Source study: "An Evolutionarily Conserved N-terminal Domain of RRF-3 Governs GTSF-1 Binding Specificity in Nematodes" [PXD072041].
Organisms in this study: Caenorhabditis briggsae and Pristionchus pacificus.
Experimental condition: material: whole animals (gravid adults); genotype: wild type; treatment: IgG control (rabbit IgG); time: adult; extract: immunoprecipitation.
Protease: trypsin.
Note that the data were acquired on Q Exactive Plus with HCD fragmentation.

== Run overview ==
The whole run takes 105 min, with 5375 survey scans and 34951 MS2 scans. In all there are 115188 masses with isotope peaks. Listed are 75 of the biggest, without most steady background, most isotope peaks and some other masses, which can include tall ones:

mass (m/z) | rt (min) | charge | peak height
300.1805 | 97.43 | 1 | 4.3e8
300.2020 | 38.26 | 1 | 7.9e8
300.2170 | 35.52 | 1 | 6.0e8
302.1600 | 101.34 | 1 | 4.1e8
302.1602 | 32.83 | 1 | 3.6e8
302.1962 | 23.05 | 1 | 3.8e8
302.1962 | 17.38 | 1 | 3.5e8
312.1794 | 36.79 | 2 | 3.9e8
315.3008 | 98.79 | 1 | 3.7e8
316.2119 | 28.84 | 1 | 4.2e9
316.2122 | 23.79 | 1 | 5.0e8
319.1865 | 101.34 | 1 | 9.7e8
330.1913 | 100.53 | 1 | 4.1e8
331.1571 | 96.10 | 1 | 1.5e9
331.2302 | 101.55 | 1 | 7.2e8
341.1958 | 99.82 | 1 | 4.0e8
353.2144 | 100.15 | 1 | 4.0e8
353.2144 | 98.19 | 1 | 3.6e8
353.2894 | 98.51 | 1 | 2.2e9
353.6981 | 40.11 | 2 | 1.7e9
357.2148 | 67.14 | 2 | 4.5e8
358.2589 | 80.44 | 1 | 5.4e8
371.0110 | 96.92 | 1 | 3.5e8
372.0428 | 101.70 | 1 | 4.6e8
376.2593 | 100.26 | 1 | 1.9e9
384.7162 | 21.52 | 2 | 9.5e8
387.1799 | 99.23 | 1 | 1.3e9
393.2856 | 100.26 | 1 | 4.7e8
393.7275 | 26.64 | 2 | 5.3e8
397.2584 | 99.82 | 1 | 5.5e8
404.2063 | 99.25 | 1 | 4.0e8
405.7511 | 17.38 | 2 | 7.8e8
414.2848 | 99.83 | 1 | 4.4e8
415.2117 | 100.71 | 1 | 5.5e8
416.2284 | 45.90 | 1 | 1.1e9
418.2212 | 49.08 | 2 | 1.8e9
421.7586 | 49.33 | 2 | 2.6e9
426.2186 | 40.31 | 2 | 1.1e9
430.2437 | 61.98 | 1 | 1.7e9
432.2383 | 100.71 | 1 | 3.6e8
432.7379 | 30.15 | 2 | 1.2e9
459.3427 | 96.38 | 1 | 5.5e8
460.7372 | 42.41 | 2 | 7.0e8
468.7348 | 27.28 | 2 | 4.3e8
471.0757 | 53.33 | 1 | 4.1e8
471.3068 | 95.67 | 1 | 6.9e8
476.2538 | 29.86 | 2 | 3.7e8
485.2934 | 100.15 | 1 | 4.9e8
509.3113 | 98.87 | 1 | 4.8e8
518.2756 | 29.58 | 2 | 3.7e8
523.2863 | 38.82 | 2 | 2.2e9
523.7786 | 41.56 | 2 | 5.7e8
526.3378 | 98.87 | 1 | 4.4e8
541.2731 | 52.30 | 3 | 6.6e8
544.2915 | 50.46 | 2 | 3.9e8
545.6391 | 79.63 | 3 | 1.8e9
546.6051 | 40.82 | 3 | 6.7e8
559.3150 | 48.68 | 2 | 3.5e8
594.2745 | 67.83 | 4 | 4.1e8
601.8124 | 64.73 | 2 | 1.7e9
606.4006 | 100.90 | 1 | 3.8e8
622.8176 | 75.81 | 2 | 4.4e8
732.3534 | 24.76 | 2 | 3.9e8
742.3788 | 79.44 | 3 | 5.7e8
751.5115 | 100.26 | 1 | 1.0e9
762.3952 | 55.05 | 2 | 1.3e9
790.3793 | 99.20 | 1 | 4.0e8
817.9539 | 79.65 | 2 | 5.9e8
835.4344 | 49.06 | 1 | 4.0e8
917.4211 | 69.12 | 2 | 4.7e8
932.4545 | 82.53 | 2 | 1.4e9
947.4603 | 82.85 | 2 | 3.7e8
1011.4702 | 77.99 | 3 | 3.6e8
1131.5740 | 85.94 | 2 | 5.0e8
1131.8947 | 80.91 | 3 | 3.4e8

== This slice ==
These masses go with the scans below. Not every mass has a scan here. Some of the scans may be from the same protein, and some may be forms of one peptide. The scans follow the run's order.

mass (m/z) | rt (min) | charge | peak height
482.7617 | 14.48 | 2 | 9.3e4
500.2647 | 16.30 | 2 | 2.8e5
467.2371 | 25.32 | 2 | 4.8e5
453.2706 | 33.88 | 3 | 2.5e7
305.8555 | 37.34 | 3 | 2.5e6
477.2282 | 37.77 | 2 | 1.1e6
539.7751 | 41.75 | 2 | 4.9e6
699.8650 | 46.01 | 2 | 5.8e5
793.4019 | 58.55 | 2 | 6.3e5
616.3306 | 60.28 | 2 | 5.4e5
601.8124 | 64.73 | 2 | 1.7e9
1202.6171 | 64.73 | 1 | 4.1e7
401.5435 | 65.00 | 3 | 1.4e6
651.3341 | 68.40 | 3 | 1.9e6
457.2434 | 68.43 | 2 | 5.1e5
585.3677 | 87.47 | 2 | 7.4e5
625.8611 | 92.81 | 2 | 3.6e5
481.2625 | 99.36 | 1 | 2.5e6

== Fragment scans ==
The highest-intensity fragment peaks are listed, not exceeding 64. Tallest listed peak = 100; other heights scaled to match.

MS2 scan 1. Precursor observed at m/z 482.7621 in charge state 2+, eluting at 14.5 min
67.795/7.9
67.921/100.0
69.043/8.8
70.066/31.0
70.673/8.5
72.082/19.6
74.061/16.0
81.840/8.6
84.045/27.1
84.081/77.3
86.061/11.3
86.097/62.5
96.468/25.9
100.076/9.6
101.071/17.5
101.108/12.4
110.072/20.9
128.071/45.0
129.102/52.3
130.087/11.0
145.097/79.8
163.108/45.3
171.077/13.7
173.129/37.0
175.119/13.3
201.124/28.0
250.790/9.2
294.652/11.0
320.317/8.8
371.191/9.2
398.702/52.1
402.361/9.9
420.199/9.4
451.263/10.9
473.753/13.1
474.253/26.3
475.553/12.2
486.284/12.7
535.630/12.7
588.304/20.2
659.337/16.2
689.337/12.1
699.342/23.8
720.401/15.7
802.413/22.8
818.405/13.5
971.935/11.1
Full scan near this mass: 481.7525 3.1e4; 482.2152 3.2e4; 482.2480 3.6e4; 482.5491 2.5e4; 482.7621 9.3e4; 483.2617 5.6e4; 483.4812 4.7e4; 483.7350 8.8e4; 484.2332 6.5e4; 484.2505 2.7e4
Best candidate: no confident match

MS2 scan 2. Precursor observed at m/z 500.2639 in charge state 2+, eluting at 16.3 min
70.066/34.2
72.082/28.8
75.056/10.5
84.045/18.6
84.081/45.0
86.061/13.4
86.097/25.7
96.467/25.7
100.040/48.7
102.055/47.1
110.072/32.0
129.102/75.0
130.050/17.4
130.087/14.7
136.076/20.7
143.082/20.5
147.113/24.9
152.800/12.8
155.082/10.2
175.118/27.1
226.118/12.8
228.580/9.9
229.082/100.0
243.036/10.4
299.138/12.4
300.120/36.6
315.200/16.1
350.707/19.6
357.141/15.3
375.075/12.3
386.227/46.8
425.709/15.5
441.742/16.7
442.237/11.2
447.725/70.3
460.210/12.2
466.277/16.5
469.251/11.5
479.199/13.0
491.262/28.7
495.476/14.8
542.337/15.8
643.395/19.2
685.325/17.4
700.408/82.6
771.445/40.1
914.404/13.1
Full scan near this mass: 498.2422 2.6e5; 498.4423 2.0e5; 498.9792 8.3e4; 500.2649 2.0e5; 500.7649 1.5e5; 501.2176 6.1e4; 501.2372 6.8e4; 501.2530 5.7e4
Best candidate: (+42.01)-GEAGTARPAK, probability 99%
Assigned peaks: y1 at 147.113; y3 at 315.200; y5 at 542.337; y6 at 643.395; y7 at 700.408; y7^2 at 350.707; y8 at 771.445; y8^2 at 386.227; b1 at 100.040; b2 at 229.082; b3 at 300.120; b4 at 357.141; b7 at 685.325; y1-H2O at 129.102; y1-NH3 at 130.087; y9-H2O^2 at 441.742; y9-NH3^2 at 442.237; precursor-H2O^2 at 491.262; imm(P) at 70.066; imm(E-H2O) at 84.045; imm(K-NH3) at 84.081; imm(E) at 102.055

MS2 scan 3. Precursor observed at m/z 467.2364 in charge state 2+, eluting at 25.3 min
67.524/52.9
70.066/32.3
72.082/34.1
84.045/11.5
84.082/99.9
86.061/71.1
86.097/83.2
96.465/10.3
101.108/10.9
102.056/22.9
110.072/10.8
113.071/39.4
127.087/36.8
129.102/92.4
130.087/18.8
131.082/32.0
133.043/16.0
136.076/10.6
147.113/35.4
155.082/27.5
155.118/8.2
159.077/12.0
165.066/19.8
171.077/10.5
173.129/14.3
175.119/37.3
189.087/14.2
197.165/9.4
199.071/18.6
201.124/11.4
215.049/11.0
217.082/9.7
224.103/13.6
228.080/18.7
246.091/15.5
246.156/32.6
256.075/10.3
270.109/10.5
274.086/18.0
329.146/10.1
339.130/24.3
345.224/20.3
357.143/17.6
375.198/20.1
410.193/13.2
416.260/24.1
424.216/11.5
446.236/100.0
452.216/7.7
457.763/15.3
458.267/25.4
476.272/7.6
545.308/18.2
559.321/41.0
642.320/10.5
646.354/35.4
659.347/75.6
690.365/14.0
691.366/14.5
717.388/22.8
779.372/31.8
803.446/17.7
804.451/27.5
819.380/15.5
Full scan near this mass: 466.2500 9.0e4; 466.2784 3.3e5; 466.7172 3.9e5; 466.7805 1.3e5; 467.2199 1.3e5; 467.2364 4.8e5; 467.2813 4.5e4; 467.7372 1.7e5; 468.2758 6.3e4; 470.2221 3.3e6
Best candidate: ESASIAEAR, probability 99%
Assigned peaks: y1 at 175.119; y2 at 246.156; y3 at 375.198; y4 at 446.236; y5 at 559.321; y6 at 646.354; y7 at 717.388; b2 at 217.082; b2-H2O at 199.071; b3-H2O at 270.109; b4-H2O at 357.143; a1 at 102.056; a2 at 189.087; imm(E-H2O) at 84.045; imm(L/I) at 86.097

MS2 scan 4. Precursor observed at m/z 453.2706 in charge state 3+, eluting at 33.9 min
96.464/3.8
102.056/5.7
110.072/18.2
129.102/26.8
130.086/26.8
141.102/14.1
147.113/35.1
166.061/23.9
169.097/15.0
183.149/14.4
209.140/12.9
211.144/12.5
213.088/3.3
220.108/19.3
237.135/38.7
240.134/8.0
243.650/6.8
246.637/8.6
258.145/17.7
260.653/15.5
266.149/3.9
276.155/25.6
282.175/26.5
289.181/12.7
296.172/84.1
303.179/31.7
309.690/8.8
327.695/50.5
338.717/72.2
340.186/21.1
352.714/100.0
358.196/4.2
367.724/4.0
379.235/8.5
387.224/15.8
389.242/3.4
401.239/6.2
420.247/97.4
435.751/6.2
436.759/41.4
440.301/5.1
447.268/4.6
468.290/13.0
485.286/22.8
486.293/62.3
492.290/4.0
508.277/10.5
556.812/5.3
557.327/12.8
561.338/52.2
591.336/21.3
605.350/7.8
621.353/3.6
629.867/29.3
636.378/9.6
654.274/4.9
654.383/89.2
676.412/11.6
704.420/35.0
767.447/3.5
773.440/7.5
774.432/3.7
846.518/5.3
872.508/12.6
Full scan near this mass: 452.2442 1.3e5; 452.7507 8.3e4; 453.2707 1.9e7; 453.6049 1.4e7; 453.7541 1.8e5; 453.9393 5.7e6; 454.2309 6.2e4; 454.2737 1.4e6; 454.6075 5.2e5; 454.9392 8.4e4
Best candidate: none found

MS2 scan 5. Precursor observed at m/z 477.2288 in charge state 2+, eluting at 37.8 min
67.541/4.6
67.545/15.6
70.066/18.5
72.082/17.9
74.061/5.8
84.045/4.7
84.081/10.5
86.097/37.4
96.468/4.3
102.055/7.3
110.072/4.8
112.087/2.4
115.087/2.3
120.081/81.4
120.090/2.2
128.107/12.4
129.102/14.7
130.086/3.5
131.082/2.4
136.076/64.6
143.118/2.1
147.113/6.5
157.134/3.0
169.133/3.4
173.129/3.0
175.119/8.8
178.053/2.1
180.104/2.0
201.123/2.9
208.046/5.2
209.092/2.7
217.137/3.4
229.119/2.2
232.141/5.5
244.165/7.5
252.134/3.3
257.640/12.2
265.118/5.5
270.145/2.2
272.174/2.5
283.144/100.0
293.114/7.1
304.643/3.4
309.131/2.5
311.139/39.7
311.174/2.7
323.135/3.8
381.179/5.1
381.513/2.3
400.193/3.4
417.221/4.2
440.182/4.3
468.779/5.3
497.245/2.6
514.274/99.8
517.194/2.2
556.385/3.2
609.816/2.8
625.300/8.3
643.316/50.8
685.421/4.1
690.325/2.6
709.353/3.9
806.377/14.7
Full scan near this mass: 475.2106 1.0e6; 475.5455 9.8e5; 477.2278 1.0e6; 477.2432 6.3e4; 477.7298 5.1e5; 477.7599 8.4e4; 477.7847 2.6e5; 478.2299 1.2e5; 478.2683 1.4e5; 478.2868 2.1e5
Best candidate: FYEPNAGR, probability 99%
Assigned peaks: y1 at 175.119; y2 at 232.141; y4 at 417.221; y5 at 514.274; y5^2 at 257.640; y6 at 643.316; y7 at 806.377; b2 at 311.139; b3 at 440.182; y4-NH3 at 400.193; y5-NH3 at 497.245; y6-H2O at 625.300; a2 at 283.144; internal YE-CO at 265.118; internal YE at 293.114; imm(P) at 70.066; imm(E-H2O) at 84.045; imm(E) at 102.055; imm(R-NH3) at 112.087; imm(F) at 120.081; imm(Y) at 136.076

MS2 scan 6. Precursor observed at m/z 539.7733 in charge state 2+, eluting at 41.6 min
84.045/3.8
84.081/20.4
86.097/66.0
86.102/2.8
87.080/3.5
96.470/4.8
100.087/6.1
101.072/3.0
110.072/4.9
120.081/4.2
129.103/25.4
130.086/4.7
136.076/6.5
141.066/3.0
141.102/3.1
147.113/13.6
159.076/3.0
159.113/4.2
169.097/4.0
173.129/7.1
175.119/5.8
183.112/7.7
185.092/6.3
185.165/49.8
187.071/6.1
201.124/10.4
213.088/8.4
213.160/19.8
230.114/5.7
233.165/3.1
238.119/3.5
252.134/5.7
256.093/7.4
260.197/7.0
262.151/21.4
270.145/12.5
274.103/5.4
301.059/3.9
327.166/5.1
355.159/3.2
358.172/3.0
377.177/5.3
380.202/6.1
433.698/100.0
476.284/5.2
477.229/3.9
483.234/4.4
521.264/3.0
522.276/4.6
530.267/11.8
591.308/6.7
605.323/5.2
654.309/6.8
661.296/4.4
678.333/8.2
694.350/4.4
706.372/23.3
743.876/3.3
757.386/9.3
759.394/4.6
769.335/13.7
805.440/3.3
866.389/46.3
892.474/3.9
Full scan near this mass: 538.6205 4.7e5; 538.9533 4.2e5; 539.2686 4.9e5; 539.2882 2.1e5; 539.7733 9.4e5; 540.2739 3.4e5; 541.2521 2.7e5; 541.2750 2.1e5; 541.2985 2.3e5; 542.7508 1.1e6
Best candidate: ADSVTEITSR, probability 99%
Assigned peaks: y1 at 175.119; y2 at 262.151; y4 at 476.284; y5 at 605.323; y6 at 706.372; y7 at 805.440; y8 at 892.474; b2 at 187.071; b3 at 274.103; b3-H2O at 256.093; b4-H2O at 355.159; a2 at 159.076; imm(E-H2O) at 84.045; imm(L/I) at 86.097

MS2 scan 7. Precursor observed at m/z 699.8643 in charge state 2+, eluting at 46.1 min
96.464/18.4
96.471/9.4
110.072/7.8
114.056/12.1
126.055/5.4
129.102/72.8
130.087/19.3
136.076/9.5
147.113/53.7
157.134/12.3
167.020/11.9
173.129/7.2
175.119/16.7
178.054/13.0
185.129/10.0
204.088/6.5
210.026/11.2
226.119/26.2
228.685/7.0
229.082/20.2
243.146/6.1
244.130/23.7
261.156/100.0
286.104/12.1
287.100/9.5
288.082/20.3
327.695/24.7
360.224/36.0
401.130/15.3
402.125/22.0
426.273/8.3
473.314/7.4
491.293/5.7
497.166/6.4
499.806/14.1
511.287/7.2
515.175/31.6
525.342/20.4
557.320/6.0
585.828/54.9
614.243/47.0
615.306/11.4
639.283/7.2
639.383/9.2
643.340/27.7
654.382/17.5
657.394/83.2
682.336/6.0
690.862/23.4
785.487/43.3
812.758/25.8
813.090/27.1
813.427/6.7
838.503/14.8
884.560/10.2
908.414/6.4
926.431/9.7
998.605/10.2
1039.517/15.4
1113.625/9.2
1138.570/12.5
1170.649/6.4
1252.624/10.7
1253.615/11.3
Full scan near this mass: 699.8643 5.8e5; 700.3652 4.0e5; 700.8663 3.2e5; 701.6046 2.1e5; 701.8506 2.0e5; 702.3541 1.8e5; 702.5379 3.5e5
Best candidate: (+42.01)-ADGDNVKPSIVNK, probability 99%
Assigned peaks: y1 at 147.113; y2 at 261.156; y3 at 360.224; y4 at 473.314; y6 at 657.394; y7 at 785.487; y8 at 884.560; y9 at 998.605; y9^2 at 499.806; y10 at 1113.625; y10^2 at 557.320; y11 at 1170.649; y11^2 at 585.828; y12^2 at 643.340; b1 at 114.056; b2 at 229.082; b3 at 286.104; b4 at 401.130; b5 at 515.175; b6 at 614.243; b9 at 926.431; b10 at 1039.517; b11 at 1138.570; b12 at 1252.624; y1-H2O at 129.102; y1-NH3 at 130.087; y2-H2O at 243.146; y2-NH3 at 244.130; y6-H2O at 639.383; y9-NH3^2 at 491.293; b5-H2O at 497.166; b9-H2O at 908.414; precursor-H2O^2 at 690.862; internal GDN at 287.100; internal DGD at 288.082; internal DGDN at 402.125; internal KPSI at 426.273; internal PSIVN at 511.287

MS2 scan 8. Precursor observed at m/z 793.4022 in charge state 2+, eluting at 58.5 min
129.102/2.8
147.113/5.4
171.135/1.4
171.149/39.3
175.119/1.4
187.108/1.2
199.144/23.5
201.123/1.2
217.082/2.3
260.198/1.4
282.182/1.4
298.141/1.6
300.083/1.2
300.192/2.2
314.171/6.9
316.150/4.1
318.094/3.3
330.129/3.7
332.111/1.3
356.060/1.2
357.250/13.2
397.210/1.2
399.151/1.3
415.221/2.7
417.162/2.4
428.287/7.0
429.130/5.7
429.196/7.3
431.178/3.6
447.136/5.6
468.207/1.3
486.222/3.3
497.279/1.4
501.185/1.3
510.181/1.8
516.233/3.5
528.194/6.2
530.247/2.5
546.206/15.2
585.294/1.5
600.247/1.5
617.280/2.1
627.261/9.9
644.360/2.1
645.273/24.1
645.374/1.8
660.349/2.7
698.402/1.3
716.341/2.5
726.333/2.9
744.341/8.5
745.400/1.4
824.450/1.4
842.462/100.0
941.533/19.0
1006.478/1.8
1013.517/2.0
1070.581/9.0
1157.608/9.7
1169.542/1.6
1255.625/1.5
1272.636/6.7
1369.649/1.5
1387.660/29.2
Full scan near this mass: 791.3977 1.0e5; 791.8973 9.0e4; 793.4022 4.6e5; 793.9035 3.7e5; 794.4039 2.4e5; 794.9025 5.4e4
Best candidate: VVDDSEVPTSEAPLK, probability 99%
Assigned peaks: y1 at 147.113; y2 at 260.198; y3 at 357.250; y4 at 428.287; y6 at 644.360; y7 at 745.400; y8 at 842.462; y9 at 941.533; y10 at 1070.581; y11 at 1157.608; y12 at 1272.636; y13 at 1387.660; b2 at 199.144; b3 at 314.171; b4 at 429.196; b5 at 516.233; b6 at 645.273; b7 at 744.341; y1-H2O at 129.102; y8-H2O at 824.450; y13-H2O at 1369.649; b6-H2O at 627.261; b7-H2O at 726.333; a2 at 171.149; a6 at 617.280; internal SE at 217.082; internal APL at 282.182; internal EAP at 298.141; internal DDS-H2O at 300.083; internal SEV at 316.150; internal DDS at 318.094; internal VDD at 330.129; internal DSE at 332.111; internal VDDS at 417.162; internal DSEV at 431.178; internal DDSE at 447.136; internal PTSEA at 486.222

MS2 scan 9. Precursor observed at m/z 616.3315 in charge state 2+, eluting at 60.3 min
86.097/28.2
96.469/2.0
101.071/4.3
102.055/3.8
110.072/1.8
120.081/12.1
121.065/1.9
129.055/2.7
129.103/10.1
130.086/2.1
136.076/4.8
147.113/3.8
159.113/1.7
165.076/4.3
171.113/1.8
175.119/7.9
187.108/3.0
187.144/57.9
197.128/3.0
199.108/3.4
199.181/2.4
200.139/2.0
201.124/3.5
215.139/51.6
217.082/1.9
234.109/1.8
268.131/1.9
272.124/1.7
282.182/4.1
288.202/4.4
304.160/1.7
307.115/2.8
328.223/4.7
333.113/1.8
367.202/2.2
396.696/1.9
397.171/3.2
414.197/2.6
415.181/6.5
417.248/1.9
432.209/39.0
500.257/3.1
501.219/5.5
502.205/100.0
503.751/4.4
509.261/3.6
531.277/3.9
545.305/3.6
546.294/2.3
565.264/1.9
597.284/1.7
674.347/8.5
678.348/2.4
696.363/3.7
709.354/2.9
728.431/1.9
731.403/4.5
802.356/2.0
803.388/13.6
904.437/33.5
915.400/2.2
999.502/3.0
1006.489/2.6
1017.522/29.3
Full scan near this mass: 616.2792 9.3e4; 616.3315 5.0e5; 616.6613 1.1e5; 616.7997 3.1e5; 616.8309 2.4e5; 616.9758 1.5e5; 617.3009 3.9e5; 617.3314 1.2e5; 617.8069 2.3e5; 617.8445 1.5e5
Best candidate: TLLTEEQEIR, probability 99%
Assigned peaks: y1 at 175.119; y2 at 288.202; y3 at 417.248; y4 at 545.305; y5 at 674.347; y6 at 803.388; y7 at 904.437; y8 at 1017.522; y8^2 at 509.261; b2 at 215.139; b3 at 328.223; y8-H2O at 999.502; y8-H2O^2 at 500.257; b2-H2O at 197.128; a2 at 187.144; imm(L/I) at 86.097; imm(Q) at 101.071; imm(E) at 102.055

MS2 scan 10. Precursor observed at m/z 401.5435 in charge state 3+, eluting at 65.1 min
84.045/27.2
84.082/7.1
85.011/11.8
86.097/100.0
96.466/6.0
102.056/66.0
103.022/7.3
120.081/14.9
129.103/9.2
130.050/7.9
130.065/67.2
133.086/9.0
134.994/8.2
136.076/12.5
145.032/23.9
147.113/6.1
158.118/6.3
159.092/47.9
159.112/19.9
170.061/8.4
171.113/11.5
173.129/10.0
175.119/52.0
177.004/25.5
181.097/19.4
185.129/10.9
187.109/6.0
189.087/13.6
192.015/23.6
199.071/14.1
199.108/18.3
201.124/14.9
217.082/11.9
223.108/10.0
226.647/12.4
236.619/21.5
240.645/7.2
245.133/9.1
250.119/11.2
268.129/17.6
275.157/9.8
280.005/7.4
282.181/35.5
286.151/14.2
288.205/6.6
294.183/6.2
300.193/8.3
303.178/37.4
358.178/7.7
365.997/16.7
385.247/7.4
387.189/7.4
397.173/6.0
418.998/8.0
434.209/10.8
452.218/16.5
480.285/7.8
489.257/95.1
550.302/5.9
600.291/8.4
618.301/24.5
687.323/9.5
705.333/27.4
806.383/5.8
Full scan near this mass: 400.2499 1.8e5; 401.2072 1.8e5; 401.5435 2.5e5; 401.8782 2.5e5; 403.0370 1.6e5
Best candidate: LSVPTSEWQR, probability 99%
Assigned peaks: y1 at 175.119; y2 at 303.178; y3 at 489.257; y3^2 at 245.133; y4 at 618.301; y5 at 705.333; y6 at 806.383; y7^2 at 452.218; b2 at 201.124; b3 at 300.193; y2-NH3 at 286.151; y3-NH3^2 at 236.619; y4-H2O at 600.291; y5-H2O at 687.323; b3-H2O at 282.181; b5-H2O at 480.285; a2 at 173.129; internal SV-CO at 159.112; internal PT-CO at 171.113; internal PT-H2O at 181.097; internal SV at 187.109; internal TS at 189.087; internal SE-H2O at 199.071; internal PT at 199.108; internal SE at 217.082; imm(E-H2O) at 84.045; imm(L/I) at 86.097; imm(E) at 102.056; imm(W) at 159.092

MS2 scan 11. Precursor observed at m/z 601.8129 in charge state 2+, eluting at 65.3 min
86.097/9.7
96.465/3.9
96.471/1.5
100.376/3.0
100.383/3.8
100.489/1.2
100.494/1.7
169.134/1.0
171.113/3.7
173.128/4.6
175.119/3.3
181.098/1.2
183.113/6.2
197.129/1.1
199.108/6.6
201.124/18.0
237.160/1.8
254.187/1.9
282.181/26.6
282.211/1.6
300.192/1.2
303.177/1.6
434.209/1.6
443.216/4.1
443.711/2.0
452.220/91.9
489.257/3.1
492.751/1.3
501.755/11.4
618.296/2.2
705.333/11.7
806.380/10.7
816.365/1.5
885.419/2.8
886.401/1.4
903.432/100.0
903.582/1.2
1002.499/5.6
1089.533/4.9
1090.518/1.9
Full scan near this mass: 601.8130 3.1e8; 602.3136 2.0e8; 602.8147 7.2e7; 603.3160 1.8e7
The same neutral mass as scan 10, in a different charge state and at about the same time. The peaks in common include scan 10's b3, y1, y2, y3, y4, y5, y6 and y7^2.
Best candidate: LSVPTSEWQR, probability 99%
Assigned peaks: y1 at 175.119; y2 at 303.177; y3 at 489.257; y4 at 618.296; y5 at 705.333; y6 at 806.380; y7 at 903.432; y7^2 at 452.220; y8 at 1002.499; y8^2 at 501.755; y9 at 1089.533; b2 at 201.124; b3 at 300.192; y7-H2O at 885.419; y7-NH3 at 886.401; y7-H2O^2 at 443.216; y7-NH3^2 at 443.711; y8-H2O^2 at 492.751; b2-H2O at 183.113; b3-H2O at 282.181; a2 at 173.128; internal VP-CO at 169.134; internal PT-CO at 171.113; internal PT-H2O at 181.098; internal VP at 197.129; internal PT at 199.108; imm(L/I) at 86.097

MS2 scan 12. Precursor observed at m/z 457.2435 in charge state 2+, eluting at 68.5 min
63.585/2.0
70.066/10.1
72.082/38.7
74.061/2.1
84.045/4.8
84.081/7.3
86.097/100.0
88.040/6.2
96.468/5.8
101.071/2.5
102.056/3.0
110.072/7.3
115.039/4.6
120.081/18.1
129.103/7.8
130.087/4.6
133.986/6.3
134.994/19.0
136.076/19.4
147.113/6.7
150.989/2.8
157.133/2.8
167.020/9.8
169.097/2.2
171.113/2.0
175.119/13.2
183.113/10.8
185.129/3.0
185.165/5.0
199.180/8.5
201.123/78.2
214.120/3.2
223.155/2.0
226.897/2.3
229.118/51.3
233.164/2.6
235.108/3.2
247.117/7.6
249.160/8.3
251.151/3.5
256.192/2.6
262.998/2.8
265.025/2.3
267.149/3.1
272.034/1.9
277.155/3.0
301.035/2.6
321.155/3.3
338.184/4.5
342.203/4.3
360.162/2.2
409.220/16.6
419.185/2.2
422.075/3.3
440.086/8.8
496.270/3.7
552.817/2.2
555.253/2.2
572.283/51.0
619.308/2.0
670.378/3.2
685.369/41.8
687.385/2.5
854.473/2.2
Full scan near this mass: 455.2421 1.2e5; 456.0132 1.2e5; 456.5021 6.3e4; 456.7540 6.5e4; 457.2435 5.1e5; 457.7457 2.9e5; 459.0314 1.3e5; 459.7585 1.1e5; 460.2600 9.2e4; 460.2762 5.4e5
Best candidate: DLLYAYR, probability 98%
Assigned peaks: y1 at 175.119; y2 at 338.184; y3 at 409.220; y4 at 572.283; y5 at 685.369; b2 at 229.118; b3 at 342.203; y2-NH3 at 321.155; y4-NH3 at 555.253; a1 at 88.040; a2 at 201.123; internal YA at 235.108; internal LY-CO at 249.160; internal LY at 277.155; imm(L/I) at 86.097; imm(Y) at 136.076

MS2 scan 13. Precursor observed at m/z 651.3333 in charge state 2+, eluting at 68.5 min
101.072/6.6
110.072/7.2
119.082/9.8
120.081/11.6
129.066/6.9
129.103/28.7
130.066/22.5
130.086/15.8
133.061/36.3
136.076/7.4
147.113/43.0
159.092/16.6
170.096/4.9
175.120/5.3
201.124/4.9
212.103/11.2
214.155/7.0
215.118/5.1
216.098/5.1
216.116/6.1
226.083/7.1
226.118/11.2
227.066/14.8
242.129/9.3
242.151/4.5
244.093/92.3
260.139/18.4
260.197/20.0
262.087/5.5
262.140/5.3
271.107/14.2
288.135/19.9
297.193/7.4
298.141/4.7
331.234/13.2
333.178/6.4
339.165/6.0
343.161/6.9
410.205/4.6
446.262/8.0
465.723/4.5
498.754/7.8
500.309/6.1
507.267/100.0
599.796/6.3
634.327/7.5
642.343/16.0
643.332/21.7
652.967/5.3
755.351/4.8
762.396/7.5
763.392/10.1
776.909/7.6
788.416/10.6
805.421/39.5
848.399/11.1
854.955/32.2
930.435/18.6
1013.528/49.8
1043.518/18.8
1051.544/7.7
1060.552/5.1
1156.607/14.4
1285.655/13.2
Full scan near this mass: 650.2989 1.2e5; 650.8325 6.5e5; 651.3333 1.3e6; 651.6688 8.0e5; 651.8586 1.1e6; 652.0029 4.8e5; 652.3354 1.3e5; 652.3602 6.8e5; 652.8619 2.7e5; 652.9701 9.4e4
Best candidate: none found

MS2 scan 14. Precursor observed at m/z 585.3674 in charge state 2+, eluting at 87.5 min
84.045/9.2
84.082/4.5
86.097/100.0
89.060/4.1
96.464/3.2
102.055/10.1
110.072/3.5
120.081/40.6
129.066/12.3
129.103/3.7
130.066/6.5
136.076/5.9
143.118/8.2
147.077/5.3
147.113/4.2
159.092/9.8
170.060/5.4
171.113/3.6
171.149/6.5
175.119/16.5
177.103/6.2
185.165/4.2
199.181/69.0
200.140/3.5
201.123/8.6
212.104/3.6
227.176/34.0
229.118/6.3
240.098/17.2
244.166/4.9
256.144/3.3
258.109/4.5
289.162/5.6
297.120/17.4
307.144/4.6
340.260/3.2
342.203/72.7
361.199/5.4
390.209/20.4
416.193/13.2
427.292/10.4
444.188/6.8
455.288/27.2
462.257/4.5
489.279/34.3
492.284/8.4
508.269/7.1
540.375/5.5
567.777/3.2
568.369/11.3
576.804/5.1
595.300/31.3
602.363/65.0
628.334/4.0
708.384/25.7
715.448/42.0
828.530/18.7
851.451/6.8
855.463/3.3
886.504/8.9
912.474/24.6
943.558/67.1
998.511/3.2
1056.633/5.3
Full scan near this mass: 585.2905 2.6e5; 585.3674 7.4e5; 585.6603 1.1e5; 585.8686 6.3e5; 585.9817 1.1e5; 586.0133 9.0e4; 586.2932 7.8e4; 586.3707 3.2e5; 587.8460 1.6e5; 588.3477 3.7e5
Best candidate: LLDLLLVTNR, probability 99%
Assigned peaks: y1 at 175.119; y2 at 289.162; y3 at 390.209; y4 at 489.279; y5 at 602.363; y6 at 715.448; y7 at 828.530; y8 at 943.558; y9 at 1056.633; b2 at 227.176; b3 at 342.203; b4 at 455.288; b5 at 568.369; a2 at 199.181; a4 at 427.292; a5 at 540.375; internal VT at 201.123; internal LD at 229.118; internal LLL at 340.260; imm(L/I) at 86.097

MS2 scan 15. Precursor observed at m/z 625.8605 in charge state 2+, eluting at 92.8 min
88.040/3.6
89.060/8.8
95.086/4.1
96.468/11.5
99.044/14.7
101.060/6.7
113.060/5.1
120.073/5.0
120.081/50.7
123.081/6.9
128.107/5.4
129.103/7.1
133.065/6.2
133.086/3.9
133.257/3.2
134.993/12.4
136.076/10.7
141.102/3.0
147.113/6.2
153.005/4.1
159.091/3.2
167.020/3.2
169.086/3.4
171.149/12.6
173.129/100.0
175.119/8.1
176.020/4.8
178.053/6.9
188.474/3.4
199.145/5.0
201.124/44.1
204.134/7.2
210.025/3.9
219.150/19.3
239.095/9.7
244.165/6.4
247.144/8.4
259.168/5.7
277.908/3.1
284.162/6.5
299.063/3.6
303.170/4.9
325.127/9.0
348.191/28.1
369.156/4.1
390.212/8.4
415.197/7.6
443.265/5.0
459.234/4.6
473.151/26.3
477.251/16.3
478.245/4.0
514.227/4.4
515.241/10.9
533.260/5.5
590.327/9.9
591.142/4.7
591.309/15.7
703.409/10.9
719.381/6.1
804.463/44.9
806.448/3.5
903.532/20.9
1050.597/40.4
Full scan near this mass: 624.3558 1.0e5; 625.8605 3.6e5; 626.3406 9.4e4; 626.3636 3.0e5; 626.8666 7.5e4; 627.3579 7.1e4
Best candidate: SIFVTLLSWGK, probability 99%
Assigned peaks: y1 at 147.113; y2 at 204.134; y3 at 390.212; y4 at 477.251; y5 at 590.327; y6 at 703.409; y7 at 804.463; y8 at 903.532; y9 at 1050.597; b2 at 201.124; b3 at 348.191; y1-H2O at 129.103; y4-H2O at 459.234; y8-H2O^2 at 443.265; a2 at 173.129; internal FV-CO at 219.150; internal FV at 247.144; imm(F) at 120.081; imm(W) at 159.091

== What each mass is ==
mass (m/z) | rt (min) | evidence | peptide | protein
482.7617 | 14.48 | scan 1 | not assigned | -
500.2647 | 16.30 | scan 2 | (+42.01)-GEAGTARPAK | TDP43_N domain-containing protein (A0A2A6C5D6)
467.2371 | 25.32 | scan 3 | ESASIAEAR | TDP43_N domain-containing protein (A0A2A6C5D6)
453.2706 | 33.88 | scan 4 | not assigned | -
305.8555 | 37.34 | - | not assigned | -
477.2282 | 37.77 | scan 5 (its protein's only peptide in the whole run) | FYEPNAGR | Mitochondrial potassium channel ATP-binding subunit (A0A2A6BYJ8) (rests on one peptide)
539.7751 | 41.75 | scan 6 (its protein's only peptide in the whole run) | ADSVTEITSR | Acid ceramidase (A0A2A6BUM5) (rests on one peptide)
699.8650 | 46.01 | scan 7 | (+42.01)-ADGDNVKPSIVNK | Uncharacterized protein (A0A8R1YDG6)
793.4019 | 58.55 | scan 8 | VVDDSEVPTSEAPLK | Uncharacterized protein (A0A8R1YDG6)
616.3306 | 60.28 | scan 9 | TLLTEEQEIR | Uncharacterized protein (A0A8R1YDG6)
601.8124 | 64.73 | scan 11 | LSVPTSEWQR | -
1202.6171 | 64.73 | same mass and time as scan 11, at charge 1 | LSVPTSEWQR | -
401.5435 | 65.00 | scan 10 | LSVPTSEWQR | -
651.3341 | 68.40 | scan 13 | not assigned | -
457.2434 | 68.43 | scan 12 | DLLYAYR | Uncharacterized protein (A0A8R1YDG6)
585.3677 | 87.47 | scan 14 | LLDLLLVTNR | Uncharacterized protein (A0A8R1YDG6)
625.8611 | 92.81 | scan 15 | SIFVTLLSWGK | Uncharacterized protein (A0A8R1YDG6)
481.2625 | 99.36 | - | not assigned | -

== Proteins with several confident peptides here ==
- Scans 2 and 3: 2 peptides of TDP43_N domain-containing protein (WBGene00107249, A0A2A6C5D6, Pristionchus pacificus). These scans cover residues 2-11 and 215-223 of its 296 residues.
- Scans 7, 8, 9, 12, 14 and 15: 6 peptides of Uncharacterized protein (WBGene00101336, A0A8R1YDG6, Pristionchus pacificus). These scans cover residues 2-14, 113-122, 124-133, 267-273, 303-313 and 357-371 of its 1820 residues.